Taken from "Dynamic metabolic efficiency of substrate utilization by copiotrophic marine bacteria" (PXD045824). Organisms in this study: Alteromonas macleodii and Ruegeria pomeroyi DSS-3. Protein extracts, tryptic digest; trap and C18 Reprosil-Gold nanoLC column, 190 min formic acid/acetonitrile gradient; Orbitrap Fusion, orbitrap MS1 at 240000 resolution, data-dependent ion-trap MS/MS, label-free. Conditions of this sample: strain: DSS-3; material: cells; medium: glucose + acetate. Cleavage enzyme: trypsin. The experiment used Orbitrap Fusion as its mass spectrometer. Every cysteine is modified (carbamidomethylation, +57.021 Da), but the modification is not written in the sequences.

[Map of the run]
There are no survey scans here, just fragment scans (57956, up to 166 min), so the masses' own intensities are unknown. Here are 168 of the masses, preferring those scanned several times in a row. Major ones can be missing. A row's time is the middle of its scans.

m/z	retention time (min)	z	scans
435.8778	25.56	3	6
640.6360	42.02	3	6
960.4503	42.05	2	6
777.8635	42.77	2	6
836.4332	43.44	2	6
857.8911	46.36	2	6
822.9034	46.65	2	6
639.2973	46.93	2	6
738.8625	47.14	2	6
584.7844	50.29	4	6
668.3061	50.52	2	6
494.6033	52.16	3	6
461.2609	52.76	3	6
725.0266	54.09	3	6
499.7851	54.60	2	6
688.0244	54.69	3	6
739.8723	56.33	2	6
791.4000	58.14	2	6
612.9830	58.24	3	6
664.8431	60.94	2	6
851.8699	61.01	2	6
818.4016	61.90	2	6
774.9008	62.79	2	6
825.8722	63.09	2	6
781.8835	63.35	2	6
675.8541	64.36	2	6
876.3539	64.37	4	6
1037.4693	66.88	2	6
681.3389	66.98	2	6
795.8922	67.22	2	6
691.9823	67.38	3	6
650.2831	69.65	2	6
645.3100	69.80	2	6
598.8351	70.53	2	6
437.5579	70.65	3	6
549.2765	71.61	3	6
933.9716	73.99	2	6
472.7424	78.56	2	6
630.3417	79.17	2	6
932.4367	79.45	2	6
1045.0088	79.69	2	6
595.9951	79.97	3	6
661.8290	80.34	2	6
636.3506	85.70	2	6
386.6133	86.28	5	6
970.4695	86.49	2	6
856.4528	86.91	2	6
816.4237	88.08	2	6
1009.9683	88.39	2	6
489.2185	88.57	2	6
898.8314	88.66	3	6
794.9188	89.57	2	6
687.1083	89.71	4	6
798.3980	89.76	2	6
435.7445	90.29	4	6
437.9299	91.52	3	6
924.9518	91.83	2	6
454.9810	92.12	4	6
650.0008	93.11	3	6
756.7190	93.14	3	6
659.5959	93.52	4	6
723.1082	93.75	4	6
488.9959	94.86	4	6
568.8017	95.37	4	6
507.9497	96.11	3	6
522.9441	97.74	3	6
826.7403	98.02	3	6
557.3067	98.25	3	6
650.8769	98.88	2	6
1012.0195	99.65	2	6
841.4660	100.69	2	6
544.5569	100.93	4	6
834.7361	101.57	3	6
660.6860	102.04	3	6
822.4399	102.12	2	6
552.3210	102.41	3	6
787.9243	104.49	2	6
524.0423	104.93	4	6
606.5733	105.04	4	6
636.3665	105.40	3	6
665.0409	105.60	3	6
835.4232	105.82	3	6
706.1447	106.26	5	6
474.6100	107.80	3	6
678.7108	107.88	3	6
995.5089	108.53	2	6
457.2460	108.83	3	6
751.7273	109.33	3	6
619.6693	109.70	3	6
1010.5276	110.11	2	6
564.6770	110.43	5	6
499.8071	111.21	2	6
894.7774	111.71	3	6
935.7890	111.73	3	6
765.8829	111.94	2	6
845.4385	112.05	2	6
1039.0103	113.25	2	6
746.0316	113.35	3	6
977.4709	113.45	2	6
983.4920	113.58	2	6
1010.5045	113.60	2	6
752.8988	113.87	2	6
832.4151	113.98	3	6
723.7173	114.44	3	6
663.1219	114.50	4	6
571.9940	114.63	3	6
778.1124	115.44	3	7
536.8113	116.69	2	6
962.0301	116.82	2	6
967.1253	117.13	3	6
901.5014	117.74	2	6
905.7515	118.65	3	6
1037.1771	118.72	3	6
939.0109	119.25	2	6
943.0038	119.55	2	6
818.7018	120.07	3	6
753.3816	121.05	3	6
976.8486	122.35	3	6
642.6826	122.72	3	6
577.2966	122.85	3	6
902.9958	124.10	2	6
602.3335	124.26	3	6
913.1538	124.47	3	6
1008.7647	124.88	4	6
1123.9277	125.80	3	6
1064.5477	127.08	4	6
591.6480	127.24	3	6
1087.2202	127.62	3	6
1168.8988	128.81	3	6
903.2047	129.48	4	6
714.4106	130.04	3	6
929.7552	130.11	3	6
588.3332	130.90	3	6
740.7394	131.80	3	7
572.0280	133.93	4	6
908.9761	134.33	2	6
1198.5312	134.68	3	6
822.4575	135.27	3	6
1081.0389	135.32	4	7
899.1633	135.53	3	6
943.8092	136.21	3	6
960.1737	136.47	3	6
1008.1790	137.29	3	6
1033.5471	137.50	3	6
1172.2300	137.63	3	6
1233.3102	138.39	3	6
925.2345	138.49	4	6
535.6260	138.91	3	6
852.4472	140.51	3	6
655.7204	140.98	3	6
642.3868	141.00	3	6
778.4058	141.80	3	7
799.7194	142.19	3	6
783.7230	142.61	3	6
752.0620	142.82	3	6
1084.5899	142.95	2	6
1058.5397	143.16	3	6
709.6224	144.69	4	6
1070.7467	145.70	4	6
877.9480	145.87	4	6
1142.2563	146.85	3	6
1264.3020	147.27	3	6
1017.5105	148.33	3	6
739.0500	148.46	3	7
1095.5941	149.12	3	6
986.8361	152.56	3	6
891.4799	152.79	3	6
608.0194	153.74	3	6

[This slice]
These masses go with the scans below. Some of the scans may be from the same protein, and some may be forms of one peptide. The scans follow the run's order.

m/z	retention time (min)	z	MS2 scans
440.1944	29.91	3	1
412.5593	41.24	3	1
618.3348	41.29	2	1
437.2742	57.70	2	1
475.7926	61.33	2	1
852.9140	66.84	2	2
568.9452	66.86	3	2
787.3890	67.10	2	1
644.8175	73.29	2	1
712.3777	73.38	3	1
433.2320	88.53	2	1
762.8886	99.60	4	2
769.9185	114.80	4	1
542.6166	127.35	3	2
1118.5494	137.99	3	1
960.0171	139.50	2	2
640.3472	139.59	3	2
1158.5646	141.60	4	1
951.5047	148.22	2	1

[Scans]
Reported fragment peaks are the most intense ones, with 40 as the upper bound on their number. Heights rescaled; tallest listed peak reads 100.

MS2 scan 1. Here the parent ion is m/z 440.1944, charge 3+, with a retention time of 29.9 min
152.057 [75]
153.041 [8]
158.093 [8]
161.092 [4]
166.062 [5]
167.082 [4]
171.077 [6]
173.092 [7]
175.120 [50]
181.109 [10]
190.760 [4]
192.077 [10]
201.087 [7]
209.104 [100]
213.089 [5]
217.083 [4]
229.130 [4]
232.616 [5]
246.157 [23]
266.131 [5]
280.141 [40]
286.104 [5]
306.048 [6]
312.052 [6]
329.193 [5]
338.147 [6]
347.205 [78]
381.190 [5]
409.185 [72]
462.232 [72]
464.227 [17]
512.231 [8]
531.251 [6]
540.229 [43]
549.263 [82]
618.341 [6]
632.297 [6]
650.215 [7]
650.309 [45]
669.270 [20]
Interpretation: AHAEMETSDTAR
Confidence in the match: 99%
Peak annotations: 209.104 = b2; 549.263 = y5; 347.205 = y3; 462.232 = y4; 409.185 = b4; 175.120 = y1; 650.309 = y6; 540.229 = b5; 280.141 = b3; 246.157 = y2; 669.270 = b6; 181.109 = a2; 158.093 = y1-NH3; 512.231 = a5; 173.092 = internal-TA; 201.087 = internal-AE; 531.251 = y5-H2O; 632.297 = y6-H2O; 338.147 = internal-HAE; 381.190 = a4; 329.193 = y3-H2O; 266.131 = y5-H2O++; 229.130 = y2-NH3; 217.083 = internal-DT

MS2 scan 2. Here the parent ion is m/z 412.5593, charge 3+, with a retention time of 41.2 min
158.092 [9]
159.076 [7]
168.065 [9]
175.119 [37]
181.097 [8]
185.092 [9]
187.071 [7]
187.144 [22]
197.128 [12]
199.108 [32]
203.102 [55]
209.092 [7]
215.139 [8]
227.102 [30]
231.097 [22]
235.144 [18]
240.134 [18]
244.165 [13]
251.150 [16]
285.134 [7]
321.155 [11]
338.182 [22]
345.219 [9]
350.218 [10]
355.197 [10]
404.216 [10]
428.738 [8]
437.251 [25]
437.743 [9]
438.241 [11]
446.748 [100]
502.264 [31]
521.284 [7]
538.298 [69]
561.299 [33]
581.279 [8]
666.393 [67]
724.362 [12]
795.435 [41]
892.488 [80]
Interpretation: ITEPEKTVYR
Confidence in the match: 99%
Peak annotations: 446.748 = y7++; 892.488 = y7; 538.298 = y4; 666.393 = y5; 203.102 = internal-TE-CO; 795.435 = y6; 175.119 = y1; 199.108 = internal-EP-CO; 502.264 = y8-H2O++; 227.102 = internal-EP; 437.251 = y3; 187.144 = a2; 231.097 = internal-TE; 338.182 = y2; 197.128 = b2-H2O; 321.155 = y2-NH3; 355.197 = internal-PEK; 437.743 = y7-H2O++; 158.092 = y1-NH3; 215.139 = b2; 209.092 = internal-EP-H2O

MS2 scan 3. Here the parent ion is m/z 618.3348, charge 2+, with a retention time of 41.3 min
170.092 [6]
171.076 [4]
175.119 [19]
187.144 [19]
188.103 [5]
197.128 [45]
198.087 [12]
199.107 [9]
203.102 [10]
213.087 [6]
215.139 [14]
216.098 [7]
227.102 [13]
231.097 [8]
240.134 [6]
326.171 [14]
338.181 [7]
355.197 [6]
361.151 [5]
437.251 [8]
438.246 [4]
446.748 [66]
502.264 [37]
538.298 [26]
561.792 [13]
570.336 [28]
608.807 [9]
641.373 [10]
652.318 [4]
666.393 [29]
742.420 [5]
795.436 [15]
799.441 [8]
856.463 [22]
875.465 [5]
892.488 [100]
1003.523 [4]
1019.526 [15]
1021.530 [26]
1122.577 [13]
Same neutral mass as scan 2, in a different charge state and at about the same time. Recurring here: scan 2's y1, y2, y3, y4, y5, y6, y7 and y7++.
Interpretation: ITEPEKTVYR
Confidence in the match: 99%
Peak annotations: 892.488 = y7; 446.748 = y7++; 197.128 = b2-H2O; 502.264 = y8-H2O++; 666.393 = y5; 1021.530 = y8; 538.298 = y4; 187.144 = a2; 175.119 = y1; 795.436 = y6; 215.139 = b2; 326.171 = b3-H2O; 1122.577 = y9; 561.792 = y9++; 227.102 = internal-EP; 203.102 = internal-TE-CO; 199.107 = internal-EP-CO; 437.251 = y3; 231.097 = internal-TE; 338.181 = y2; 213.087 = internal-TE-H2O; 355.197 = internal-PEK; 875.465 = y7-NH3; 1003.523 = y8-H2O
Likely co-fragmented peptide: QSYGGTAPAQVR, charge 2, m/z 617.81; its peaks: 216.098 = b2; 570.336 = y5; 641.373 = y6; 742.420 = y7; 799.441 = y8; 856.463 = y9; 1019.526 = y10

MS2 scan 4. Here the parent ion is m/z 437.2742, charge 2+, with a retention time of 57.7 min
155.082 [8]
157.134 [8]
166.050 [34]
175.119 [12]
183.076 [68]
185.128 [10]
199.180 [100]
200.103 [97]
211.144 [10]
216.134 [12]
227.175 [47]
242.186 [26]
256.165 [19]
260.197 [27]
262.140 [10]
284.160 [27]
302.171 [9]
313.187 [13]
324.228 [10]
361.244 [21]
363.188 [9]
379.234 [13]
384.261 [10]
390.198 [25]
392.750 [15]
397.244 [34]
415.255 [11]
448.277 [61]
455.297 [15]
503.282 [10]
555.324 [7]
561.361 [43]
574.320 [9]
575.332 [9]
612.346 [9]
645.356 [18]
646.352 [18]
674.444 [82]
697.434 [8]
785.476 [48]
Interpretation: AQLISTIK
Confidence in the match: 99%
Peak annotations: 200.103 = b2; 674.444 = y6; 183.076 = b2-NH3; 448.277 = y4; 785.476 = y7-NH3; 561.361 = y5; 260.197 = y2; 284.160 = internal-IST-H2O; 242.186 = y2-H2O; 361.244 = y3; 392.750 = y7-H2O++; 313.187 = b3; 415.255 = internal-LIST; 302.171 = internal-IST
Likely co-fragmented peptide: ILAALKADG, charge 2, m/z 436.27; its peaks: 227.175 = b2; 390.198 = y4; 503.282 = y5; 574.320 = y6; 645.356 = y7

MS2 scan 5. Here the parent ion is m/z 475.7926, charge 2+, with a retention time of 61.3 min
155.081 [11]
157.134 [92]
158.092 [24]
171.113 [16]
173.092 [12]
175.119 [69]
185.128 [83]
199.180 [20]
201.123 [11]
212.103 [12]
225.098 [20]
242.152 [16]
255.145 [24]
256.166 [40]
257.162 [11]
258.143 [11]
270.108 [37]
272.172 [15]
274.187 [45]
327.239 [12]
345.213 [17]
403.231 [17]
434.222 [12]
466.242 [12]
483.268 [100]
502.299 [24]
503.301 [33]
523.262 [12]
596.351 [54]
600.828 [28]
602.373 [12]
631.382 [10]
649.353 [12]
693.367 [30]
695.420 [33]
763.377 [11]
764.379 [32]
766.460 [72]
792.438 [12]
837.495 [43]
Interpretation: IAAVLPNPR
Confidence in the match: 99%
Peak annotations: 483.268 = y4; 157.134 = a2; 185.128 = b2; 766.460 = y7; 175.119 = y1; 596.351 = y5; 837.495 = y8; 256.166 = b3; 695.420 = y6; 158.092 = y1-NH3; 255.145 = y2-NH3; 171.113 = internal-AV; 242.152 = internal-AAV; 272.172 = y2; 212.103 = internal-PN; 466.242 = y4-NH3

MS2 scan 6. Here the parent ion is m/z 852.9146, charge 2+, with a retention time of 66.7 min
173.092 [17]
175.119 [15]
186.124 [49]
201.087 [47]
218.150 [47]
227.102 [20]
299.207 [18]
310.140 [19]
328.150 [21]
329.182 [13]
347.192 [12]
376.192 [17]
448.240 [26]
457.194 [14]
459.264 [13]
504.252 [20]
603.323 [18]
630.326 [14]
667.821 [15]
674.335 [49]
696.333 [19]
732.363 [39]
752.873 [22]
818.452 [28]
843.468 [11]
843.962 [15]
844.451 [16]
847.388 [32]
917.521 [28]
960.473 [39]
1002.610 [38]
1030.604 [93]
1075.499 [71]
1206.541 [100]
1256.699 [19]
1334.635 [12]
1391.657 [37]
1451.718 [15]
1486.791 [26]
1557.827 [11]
Interpretation: AEIGKMDLDEVQSNR
Confidence in the match: 99%
Peak annotations: 1206.541 = y10; 1075.499 = y9; 186.124 = internal-GK; 201.087 = b2; 732.363 = y6; 960.473 = y8; 1391.657 = y12; 847.388 = y7; 752.873 = y13++; 504.252 = y4; 696.333 = y12++; 603.323 = y5; 299.207 = internal-IGK; 173.092 = a2; 376.192 = y3; 667.821 = y11++; 175.119 = y1; 630.326 = b6; 1334.635 = y11
Likely co-fragmented peptide: RPLPAGPEVLPETEAK, charge 2, m/z 852.47; its peaks: 218.150 = y2; 347.192 = y3; 448.240 = y4; 674.335 = y6; 818.452 = b8; 917.521 = b9; 1030.604 = b10; 1256.699 = b12; 1486.791 = b14; 1557.827 = b15

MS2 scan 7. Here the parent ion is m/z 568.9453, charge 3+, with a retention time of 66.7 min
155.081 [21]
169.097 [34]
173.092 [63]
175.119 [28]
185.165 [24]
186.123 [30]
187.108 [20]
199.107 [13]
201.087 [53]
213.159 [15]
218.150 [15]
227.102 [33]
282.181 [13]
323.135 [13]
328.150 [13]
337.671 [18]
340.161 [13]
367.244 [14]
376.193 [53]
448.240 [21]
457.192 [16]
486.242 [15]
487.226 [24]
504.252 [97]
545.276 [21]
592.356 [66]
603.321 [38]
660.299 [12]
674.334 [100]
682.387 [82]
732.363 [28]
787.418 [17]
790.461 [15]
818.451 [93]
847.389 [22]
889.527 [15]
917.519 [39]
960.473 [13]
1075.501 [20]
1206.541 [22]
The same neutral mass as scan 6, at another charge and at about the same time. Shared peaks include that scan's y3, y4, y5, y6, y7, y8, y9 and y10.
Interpretation: AEIGKMDLDEVQSNR
Confidence in the match: 99%
Peak annotations: 504.252 = y4; 173.092 = a2; 201.087 = b2; 376.193 = y3; 603.321 = y5; 175.119 = y1; 732.363 = y6; 487.226 = y4-NH3; 847.389 = y7; 1206.541 = y10; 1075.501 = y9; 486.242 = y4-H2O; 960.473 = y8
Likely co-fragmented peptide: RPLPAGPEVLPETEAK, charge 3, m/z 568.65; its peaks: 218.150 = y2; 367.244 = b3; 448.240 = y4; 592.356 = b6; 674.334 = y6; 787.418 = y7; 818.451 = b8; 917.519 = b9

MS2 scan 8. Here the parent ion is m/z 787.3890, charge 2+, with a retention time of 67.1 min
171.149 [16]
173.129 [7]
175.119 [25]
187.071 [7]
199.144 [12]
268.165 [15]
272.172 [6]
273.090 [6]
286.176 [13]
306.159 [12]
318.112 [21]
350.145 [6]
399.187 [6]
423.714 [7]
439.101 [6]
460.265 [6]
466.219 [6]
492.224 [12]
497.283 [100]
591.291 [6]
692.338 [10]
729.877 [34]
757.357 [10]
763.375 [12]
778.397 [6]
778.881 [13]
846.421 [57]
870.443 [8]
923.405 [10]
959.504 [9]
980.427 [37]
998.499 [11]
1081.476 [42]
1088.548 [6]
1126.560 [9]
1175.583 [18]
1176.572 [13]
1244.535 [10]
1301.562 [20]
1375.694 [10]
Interpretation: DAMLQQLNAERER
Confidence in the match: 90%
Peak annotations: 729.877 = y12++; 175.119 = y1; 318.112 = b3; 778.881 = parent-NH3++; 998.499 = y8-NH3; 757.357 = y6-NH3; 1126.560 = y9-NH3; 870.443 = y7-NH3; 187.071 = b2; 460.265 = y3
Likely co-fragmented peptide: AAMGYTGCATVGEMR, charge 2, m/z 787.84; its peaks: 306.159 = y2; 492.224 = y4; 591.291 = y5; 692.338 = y6; 763.375 = y7; 923.405 = y8; 980.427 = y9; 1081.476 = y10; 1244.535 = y11; 1301.562 = y12

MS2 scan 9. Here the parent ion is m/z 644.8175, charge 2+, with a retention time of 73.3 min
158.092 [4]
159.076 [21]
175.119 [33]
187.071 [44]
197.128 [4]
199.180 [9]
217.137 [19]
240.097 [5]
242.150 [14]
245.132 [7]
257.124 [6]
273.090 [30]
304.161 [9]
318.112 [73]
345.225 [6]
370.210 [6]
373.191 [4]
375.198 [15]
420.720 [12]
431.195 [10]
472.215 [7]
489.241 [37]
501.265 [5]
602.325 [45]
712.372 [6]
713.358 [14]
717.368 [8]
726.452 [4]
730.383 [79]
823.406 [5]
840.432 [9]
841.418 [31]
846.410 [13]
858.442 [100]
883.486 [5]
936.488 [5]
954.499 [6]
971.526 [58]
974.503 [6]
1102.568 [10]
Relative to scan 8, this peptide measures about 285.14 Da lighter. Recurring here: that scan's b2, b3 and y1.
Interpretation: DAMLQQLNAER
Confidence in the match: 99%
Peak annotations: 858.442 = y7; 730.383 = y6; 318.112 = b3; 971.526 = y8; 602.325 = y5; 187.071 = b2; 489.241 = y4; 175.119 = y1; 841.418 = y7-NH3; 159.076 = a2; 217.137 = internal-ML-CO; 375.198 = y3; 713.358 = y6-NH3; 242.150 = internal-LQ; 420.720 = y7-H2O++; 1102.568 = y9; 431.195 = b4; 840.432 = y7-H2O; 304.161 = y2; 472.215 = y4-NH3; 245.132 = internal-ML; 257.124 = internal-QQ; 712.372 = y6-H2O; 370.210 = internal-LQQ; 954.499 = y8-NH3; 158.092 = y1-NH3; 373.191 = internal-MLQ

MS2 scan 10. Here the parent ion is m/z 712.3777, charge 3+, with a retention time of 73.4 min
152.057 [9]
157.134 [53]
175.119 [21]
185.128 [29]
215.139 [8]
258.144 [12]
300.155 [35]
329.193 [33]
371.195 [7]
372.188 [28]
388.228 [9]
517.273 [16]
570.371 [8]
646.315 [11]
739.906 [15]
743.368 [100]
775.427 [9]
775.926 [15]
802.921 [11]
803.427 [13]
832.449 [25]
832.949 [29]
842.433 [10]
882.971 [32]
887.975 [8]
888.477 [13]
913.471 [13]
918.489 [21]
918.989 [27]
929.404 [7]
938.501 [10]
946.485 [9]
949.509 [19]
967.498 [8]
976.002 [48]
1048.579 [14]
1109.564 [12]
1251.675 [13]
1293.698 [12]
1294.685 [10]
Interpretation: ALDATNAARPAGLAVPEENVR
Confidence in the match: 99%
Peak annotations: 743.368 = y6; 157.134 = a2; 976.002 = y19++; 300.155 = b3; 882.971 = y17++; 832.949 = y16++ M+1; 185.128 = b2; 372.188 = y6++; 918.989 = y18++ M+1; 832.449 = y16++; 918.489 = y18++; 175.119 = y1; 517.273 = y4; 775.926 = y15++ M+1; 739.906 = y14++; 913.471 = y8; 1251.675 = y12; 1293.698 = b14; 1109.564 = b12; 646.315 = y5; 842.433 = y7; 775.427 = y15++; 388.228 = y3; 967.498 = y19-NH3++; 371.195 = b4
Likely co-fragmented peptide: SGLTGLADNQKVSYELKPGR, charge 3, m/z 711.71; its peaks: 258.144 = b3; 329.193 = y3; 570.371 = y5; 949.509 = y8; 1048.579 = y9

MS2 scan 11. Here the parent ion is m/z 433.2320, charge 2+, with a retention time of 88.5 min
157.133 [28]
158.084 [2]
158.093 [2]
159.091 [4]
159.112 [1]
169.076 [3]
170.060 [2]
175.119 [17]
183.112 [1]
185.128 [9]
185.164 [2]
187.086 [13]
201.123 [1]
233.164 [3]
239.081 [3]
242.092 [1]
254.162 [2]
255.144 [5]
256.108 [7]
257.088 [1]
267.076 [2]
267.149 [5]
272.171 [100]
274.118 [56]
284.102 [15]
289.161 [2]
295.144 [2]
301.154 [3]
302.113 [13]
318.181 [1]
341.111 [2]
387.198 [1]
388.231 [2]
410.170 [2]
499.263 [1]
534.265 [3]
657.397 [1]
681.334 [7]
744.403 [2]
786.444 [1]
Interpretation: ALFFDPR
Confidence in the match: 99%
Peak annotations: 272.171 = y2; 157.133 = a2; 175.119 = y1; 185.128 = b2; 681.334 = y5; 255.144 = y2-NH3; 267.149 = internal-FF-CO; 534.265 = y4; 254.162 = y2-H2O; 410.170 = internal-FFD; 295.144 = internal-FF; 158.093 = y1-NH3; 387.198 = y3

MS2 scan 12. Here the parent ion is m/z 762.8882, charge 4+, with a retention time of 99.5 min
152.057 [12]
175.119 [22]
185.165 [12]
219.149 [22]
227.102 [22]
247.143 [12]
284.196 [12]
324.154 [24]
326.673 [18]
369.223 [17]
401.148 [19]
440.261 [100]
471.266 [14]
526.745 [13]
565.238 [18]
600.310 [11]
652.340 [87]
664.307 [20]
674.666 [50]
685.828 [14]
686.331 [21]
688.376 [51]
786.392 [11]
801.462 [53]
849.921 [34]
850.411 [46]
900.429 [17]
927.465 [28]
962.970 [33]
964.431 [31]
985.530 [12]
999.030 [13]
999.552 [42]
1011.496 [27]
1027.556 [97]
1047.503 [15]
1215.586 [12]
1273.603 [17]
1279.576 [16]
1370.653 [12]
Interpretation: VGLRFDLPEPPEPPRGPAAPGMDPDAPPR
Confidence in the match: 90%
Peak annotations: 440.261 = y4; 1027.556 = b9; 652.340 = y6; 801.462 = b7; 688.376 = b6; 674.666 = y20+++; 849.921 = y17++; 962.970 = y19++; 1011.496 = y20++; 324.154 = internal-PEP; 227.102 = internal-PE; 175.119 = y1; 401.148 = internal-PGMD; 326.673 = y6++; 1273.603 = y13-H2O; 369.223 = y3; 526.745 = y10++; 999.030 = b19++

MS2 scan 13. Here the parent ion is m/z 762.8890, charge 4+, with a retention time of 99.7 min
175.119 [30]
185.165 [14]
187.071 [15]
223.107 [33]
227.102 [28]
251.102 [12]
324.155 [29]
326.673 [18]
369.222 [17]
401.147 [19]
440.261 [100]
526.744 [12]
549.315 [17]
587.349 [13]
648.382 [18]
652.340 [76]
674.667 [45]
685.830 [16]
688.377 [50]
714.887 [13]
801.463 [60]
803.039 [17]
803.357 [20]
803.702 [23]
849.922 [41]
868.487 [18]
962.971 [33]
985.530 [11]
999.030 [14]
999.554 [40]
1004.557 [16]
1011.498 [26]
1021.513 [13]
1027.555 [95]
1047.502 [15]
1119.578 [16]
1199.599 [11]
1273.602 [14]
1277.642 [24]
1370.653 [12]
Same precursor as scan 12 and at about the same time. Recurring here: scan 12's y4, y6, y6++, y10++, y17++, y19++, y20++ and y20+++.
Interpretation: VGLRFDLPEPPEPPRGPAAPGMDPDAPPR
Confidence in the match: 90%
Peak annotations: 440.261 = y4; 1027.555 = b9; 652.340 = y6; 801.463 = b7; 688.377 = b6; 674.667 = y20+++; 849.922 = y17++; 999.554 = a9; 962.971 = y19++; 175.119 = y1; 324.155 = internal-PEP; 227.102 = internal-PE; 1011.498 = y20++; 401.147 = internal-PGMD; 326.673 = y6++; 369.222 = y3; 187.071 = internal-DA; 999.030 = b19++; 1273.602 = y13-H2O; 526.744 = y10++

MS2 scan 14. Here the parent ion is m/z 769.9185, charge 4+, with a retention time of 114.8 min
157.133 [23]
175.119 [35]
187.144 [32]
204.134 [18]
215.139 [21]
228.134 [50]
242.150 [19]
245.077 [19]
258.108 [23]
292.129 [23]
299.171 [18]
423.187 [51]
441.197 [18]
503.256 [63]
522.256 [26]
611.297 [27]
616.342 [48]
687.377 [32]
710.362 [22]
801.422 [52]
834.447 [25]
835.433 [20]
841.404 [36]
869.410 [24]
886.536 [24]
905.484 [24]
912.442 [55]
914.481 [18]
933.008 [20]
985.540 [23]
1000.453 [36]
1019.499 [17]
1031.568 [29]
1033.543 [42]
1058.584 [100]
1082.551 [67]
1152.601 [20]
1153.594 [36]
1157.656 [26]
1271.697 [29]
Interpretation: AIAAHGLEAAQYQVALKQVEALNALGNGAGK
Confidence in the match: 90%
Peak annotations: 503.256 = y6; 801.422 = y9; 616.342 = y7; 1033.543 = b11; 687.377 = y8; 834.447 = b9; 905.484 = b10; 157.133 = a2; 985.540 = y11; 242.150 = internal-ALG; 204.134 = y2; 299.171 = internal-QVA
Likely co-fragmented peptide: AADEAGLAMVFTGMR, charge 2, m/z 770.36; its peaks: 175.119 = y1; 258.108 = b3; 611.297 = y5; 710.362 = y6; 841.404 = y7; 912.442 = y8; 1082.551 = y10

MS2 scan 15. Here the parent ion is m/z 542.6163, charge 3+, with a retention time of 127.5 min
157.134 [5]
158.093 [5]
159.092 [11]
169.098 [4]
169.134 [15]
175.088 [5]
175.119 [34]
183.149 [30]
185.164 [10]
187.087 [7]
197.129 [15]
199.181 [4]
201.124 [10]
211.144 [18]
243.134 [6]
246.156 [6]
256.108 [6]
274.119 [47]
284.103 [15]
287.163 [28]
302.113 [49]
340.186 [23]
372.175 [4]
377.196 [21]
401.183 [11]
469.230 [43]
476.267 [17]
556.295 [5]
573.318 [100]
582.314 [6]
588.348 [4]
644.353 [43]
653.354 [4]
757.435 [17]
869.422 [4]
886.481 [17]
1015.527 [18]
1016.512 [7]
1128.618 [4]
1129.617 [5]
Interpretation: DWVPLEEIAPVMAR
Confidence in the match: 99%
Peak annotations: 573.318 = y5; 302.113 = b2; 274.119 = a2; 469.230 = internal-PLEE; 644.353 = y6; 175.119 = y1; 183.149 = internal-PL-CO; 287.163 = y5++; 340.186 = internal-PLE; 377.196 = y3; 1015.527 = y9; 211.144 = internal-PL; 476.267 = y4; 886.481 = y8; 757.435 = y7; 284.103 = b2-H2O; 197.129 = internal-VP; 169.134 = internal-VP-CO; 159.092 = W immonium; 401.183 = b3; 246.156 = y2; 243.134 = internal-LE; 582.314 = internal-PLEEI; 158.093 = y1-NH3; 1129.617 = y10 M+1; 556.295 = y5-NH3; 1128.618 = y10; 372.175 = internal-LEE; 169.098 = internal-AP; 653.354 = internal-PLEEIA

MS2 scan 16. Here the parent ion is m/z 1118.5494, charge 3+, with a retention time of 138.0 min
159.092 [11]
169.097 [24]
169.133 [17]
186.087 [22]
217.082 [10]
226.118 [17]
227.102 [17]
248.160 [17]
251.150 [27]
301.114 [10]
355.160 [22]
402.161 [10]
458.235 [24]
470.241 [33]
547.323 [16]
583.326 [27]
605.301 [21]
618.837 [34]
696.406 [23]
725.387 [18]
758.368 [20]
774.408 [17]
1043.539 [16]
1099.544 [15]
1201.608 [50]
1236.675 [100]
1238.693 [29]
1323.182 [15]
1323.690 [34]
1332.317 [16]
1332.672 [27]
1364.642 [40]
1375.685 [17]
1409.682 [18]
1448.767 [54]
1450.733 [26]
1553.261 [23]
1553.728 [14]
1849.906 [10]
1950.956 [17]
Interpretation: GQDTFCPFGPAIITADDVPDPHNLDLWLTK
Confidence in the match: 90%
Peak annotations: 1236.675 = y10; 1448.767 = y12; 1323.690 = y24++ M+1; 618.837 = y10++; 470.241 = internal-PFGPA; 583.326 = internal-PFGPAI; 186.087 = b2; 226.118 = internal-GPA; 774.408 = y13++; 248.160 = y2; 547.323 = y4; 1323.182 = y24++; 1553.728 = b28++; 159.092 = W immonium; 301.114 = b3; 402.161 = b4

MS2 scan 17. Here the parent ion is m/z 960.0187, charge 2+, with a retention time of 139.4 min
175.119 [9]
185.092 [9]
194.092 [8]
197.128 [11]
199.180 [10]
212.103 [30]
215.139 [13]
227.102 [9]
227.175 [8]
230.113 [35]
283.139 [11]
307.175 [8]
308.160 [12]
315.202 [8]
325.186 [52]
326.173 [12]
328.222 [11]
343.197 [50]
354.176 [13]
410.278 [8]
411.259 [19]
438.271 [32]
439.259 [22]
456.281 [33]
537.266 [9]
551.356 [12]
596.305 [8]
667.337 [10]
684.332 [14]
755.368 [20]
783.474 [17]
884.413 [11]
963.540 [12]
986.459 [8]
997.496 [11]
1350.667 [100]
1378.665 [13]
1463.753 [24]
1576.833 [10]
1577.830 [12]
Interpretation: QTIILPANALEAFGDAFK
Confidence in the match: 99%
Peak annotations: 1350.667 = y13; 325.186 = b3-H2O; 343.197 = b3; 230.113 = b2; 456.281 = b4; 438.271 = b4-H2O; 212.103 = b2-H2O; 1463.753 = y14; 439.259 = b4-NH3; 755.368 = y7; 684.332 = y6; 215.139 = internal-TI; 354.176 = internal-PANA; 1577.830 = y15 M+1; 551.356 = b5-H2O; 326.173 = b3-NH3; 884.413 = y8; 197.128 = internal-TI-H2O; 283.139 = internal-PAN; 328.222 = internal-TII; 997.496 = y9; 1576.833 = y15; 199.180 = internal-II-CO; 537.266 = y5; 227.175 = internal-II; 596.305 = internal-PANALE; 315.202 = a3

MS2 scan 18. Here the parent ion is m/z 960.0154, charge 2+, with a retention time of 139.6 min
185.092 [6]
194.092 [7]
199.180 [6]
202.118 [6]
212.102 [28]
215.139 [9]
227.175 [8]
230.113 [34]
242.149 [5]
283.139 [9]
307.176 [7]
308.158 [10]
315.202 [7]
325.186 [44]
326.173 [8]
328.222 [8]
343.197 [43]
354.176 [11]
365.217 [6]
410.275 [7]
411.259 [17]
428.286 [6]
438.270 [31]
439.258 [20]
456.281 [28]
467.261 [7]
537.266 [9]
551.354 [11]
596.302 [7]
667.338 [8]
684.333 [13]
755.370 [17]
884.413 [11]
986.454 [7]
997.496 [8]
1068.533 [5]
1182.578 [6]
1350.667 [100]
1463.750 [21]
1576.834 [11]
Same precursor as scan 17 and at about the same time. Recurring here: scan 17's y5, y6, y7, y8, y9, y13, y14 and y15.
Interpretation: QTIILPANALEAFGDAFK
Confidence in the match: 99%
Peak annotations: 1350.667 = y13; 325.186 = b3-H2O; 343.197 = b3; 230.113 = b2; 438.270 = b4-H2O; 212.102 = b2-H2O; 456.281 = b4; 1463.750 = y14; 439.258 = b4-NH3; 755.370 = y7; 684.333 = y6; 354.176 = internal-PANA; 551.354 = b5-H2O; 1576.834 = y15; 884.413 = y8; 537.266 = y5; 283.139 = internal-PAN; 215.139 = internal-TI; 997.496 = y9; 227.175 = internal-II; 328.222 = internal-TII; 326.173 = b3-NH3; 596.302 = internal-PANALE; 315.202 = a3; 467.261 = internal-PANAL; 1182.578 = y11; 199.180 = internal-II-CO; 428.286 = a4; 365.217 = y3; 202.118 = a2; 1068.533 = y10

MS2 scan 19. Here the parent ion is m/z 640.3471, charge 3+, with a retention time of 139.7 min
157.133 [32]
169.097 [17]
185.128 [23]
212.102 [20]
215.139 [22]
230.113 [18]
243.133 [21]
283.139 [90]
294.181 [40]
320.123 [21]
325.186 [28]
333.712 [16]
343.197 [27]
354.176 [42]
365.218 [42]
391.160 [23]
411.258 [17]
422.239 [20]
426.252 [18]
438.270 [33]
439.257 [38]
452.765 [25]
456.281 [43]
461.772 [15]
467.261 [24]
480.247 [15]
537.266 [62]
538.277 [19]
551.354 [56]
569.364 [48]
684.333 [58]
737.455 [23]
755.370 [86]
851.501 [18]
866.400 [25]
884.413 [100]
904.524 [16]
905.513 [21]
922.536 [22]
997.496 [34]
The same neutral mass as scan 18, in a different charge state and at about the same time. The peaks in common include scan 18's b3, b4, y3, y5, y6, y7, y8 and y9.
Interpretation: QTIILPANALEAFGDAFK
Confidence in the match: 99%
Peak annotations: 884.413 = y8; 283.139 = internal-PAN; 755.370 = y7; 537.266 = y5; 684.333 = y6; 551.354 = b5-H2O; 569.364 = b5; 456.281 = b4; 354.176 = internal-PANA; 365.218 = y3; 294.181 = y2; 439.257 = b4-NH3; 997.496 = y9; 438.270 = b4-H2O; 157.133 = internal-AL-CO; 325.186 = b3-H2O; 343.197 = b3; 866.400 = y8-H2O; 467.261 = internal-PANAL; 737.455 = b7; 391.160 = internal-AFGD; 185.128 = internal-AL; 215.139 = internal-TI; 922.536 = b9; 320.123 = internal-FGD; 905.513 = b9-NH3; 243.133 = internal-LE; 212.102 = b2-H2O; 230.113 = b2; 851.501 = b8; 169.097 = internal-PA; 904.524 = b9-H2O; 480.247 = y4

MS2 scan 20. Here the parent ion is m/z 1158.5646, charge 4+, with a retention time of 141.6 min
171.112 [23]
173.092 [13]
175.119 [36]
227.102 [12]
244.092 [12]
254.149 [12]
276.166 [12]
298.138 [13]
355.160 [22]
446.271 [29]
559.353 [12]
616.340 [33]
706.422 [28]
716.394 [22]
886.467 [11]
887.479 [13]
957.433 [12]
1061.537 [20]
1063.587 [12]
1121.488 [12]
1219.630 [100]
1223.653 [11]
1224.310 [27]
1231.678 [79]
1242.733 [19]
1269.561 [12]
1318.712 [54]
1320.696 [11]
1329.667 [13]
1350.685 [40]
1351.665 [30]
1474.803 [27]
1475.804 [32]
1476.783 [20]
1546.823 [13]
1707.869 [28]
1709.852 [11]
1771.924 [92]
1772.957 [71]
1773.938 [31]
Interpretation: none found

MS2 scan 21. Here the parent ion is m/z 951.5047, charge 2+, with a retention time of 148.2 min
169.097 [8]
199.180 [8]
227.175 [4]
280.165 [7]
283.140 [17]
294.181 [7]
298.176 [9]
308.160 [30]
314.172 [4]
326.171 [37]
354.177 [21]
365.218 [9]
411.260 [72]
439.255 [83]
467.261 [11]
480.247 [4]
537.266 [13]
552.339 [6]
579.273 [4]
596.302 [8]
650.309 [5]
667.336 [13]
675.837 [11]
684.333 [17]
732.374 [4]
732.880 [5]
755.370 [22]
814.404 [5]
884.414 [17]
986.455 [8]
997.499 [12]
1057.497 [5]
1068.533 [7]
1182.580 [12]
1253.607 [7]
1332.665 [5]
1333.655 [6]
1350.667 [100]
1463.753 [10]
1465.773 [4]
Against scan 18, the neutral mass is about 17.02 Da lighter. Shared peaks include scan 18's y6, y7, y8, y9, y10, y11, y13 and y14. Moved by the same mass: scan 18's b3 to 326.171, b4 to 439.255.
Interpretation: (pyro)-QTIILPANALEAFGDAFK
Confidence in the match: 99%
Peak annotations: 1350.667 = y13; 439.255 = b4; 411.260 = a4; 326.171 = b3; 308.160 = b3-H2O; 755.370 = y7; 354.177 = internal-PANA; 283.140 = internal-PAN; 884.414 = y8; 684.333 = y6; 537.266 = y5; 997.499 = y9; 1182.580 = y11; 467.261 = internal-PANAL; 675.837 = y13++; 1463.753 = y14; 298.176 = a3; 365.218 = y3; 596.302 = internal-PANALE; 169.097 = internal-PA; 199.180 = internal-II-CO; 294.181 = y2; 1253.607 = y12; 1068.533 = y10; 552.339 = b5; 732.880 = y14++ M+1; 1332.665 = y13-H2O; 227.175 = internal-II; 480.247 = y4; 732.374 = y14++; 314.172 = internal-ALE

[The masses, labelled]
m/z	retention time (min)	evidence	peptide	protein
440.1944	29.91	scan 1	AHAEMETSDTAR	Uncharacterized protein (Q5LUV1)
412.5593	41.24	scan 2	ITEPEKTVYR	SPFH domain/band 7 family protein (Q5LQ79)
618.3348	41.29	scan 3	ITEPEKTVYR	SPFH domain/band 7 family protein (Q5LQ79)
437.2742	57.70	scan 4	AQLISTIK	SPFH domain/band 7 family protein (Q5LQ79)
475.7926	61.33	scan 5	IAAVLPNPR	mtgA
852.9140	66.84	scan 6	AEIGKMDLDEVQSNR	SPFH domain/band 7 family protein (Q5LQ79)
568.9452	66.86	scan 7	AEIGKMDLDEVQSNR	SPFH domain/band 7 family protein (Q5LQ79)
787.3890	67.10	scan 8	DAMLQQLNAERER	SPFH domain/band 7 family protein (Q5LQ79)
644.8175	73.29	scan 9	DAMLQQLNAER	SPFH domain/band 7 family protein (Q5LQ79)
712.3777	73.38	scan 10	ALDATNAARPAGLAVPEENVR	Fumarylacetoacetate hydrolase family protein (Q5LLB0)
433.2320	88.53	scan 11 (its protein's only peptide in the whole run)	ALFFDPR	ccpA (rests on one peptide)
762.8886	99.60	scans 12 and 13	VGLRFDLPEPPEPPRGPAAPGMDPDAPPR	Uncharacterized protein (Q5LUV1)
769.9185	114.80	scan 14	AIAAHGLEAAQYQVALKQVEALNALGNGAGK	SPFH domain/band 7 family protein (Q5LQ79)
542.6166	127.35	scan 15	DWVPLEEIAPVMAR	mtgA
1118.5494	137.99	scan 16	GQDTFCPFGPAIITADDVPDPHNLDLWLTK	Fumarylacetoacetate hydrolase family protein (Q5LLB0)
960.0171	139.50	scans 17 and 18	QTIILPANALEAFGDAFK	SPFH domain/band 7 family protein (Q5LQ79)
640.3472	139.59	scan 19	QTIILPANALEAFGDAFK	SPFH domain/band 7 family protein (Q5LQ79)
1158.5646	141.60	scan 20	unknown	-
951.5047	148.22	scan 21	(pyro)-QTIILPANALEAFGDAFK	SPFH domain/band 7 family protein (Q5LQ79)

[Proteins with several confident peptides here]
- Scans 1, 12 and 13: 2 peptides of Uncharacterized protein (SPO0951, Q5LUV1). These scans cover residues 13-24 and 232-260 of its 262 residues.
- Scans 2, 3, 4, 6, 7, 8, 9, 14, 17, 18, 19 and 21: 7 peptides of SPFH domain/band 7 family protein (SPO2617, Q5LQ79). These scans cover residues 102-111, 129-151, 181-193 and 242-290 of its 296 residues.
- Scans 5 and 15: 2 peptides of Biosynthetic peptidoglycan transglycosylase (mtgA, Q3V7J1). These scans cover residues 72-85 and 199-207 of its 242 residues.
- Scans 10 and 16: 2 peptides of Fumarylacetoacetate hydrolase family protein (SPOA0116, Q5LLB0). These scans cover residues 59-79 and 197-226 of its 305 residues.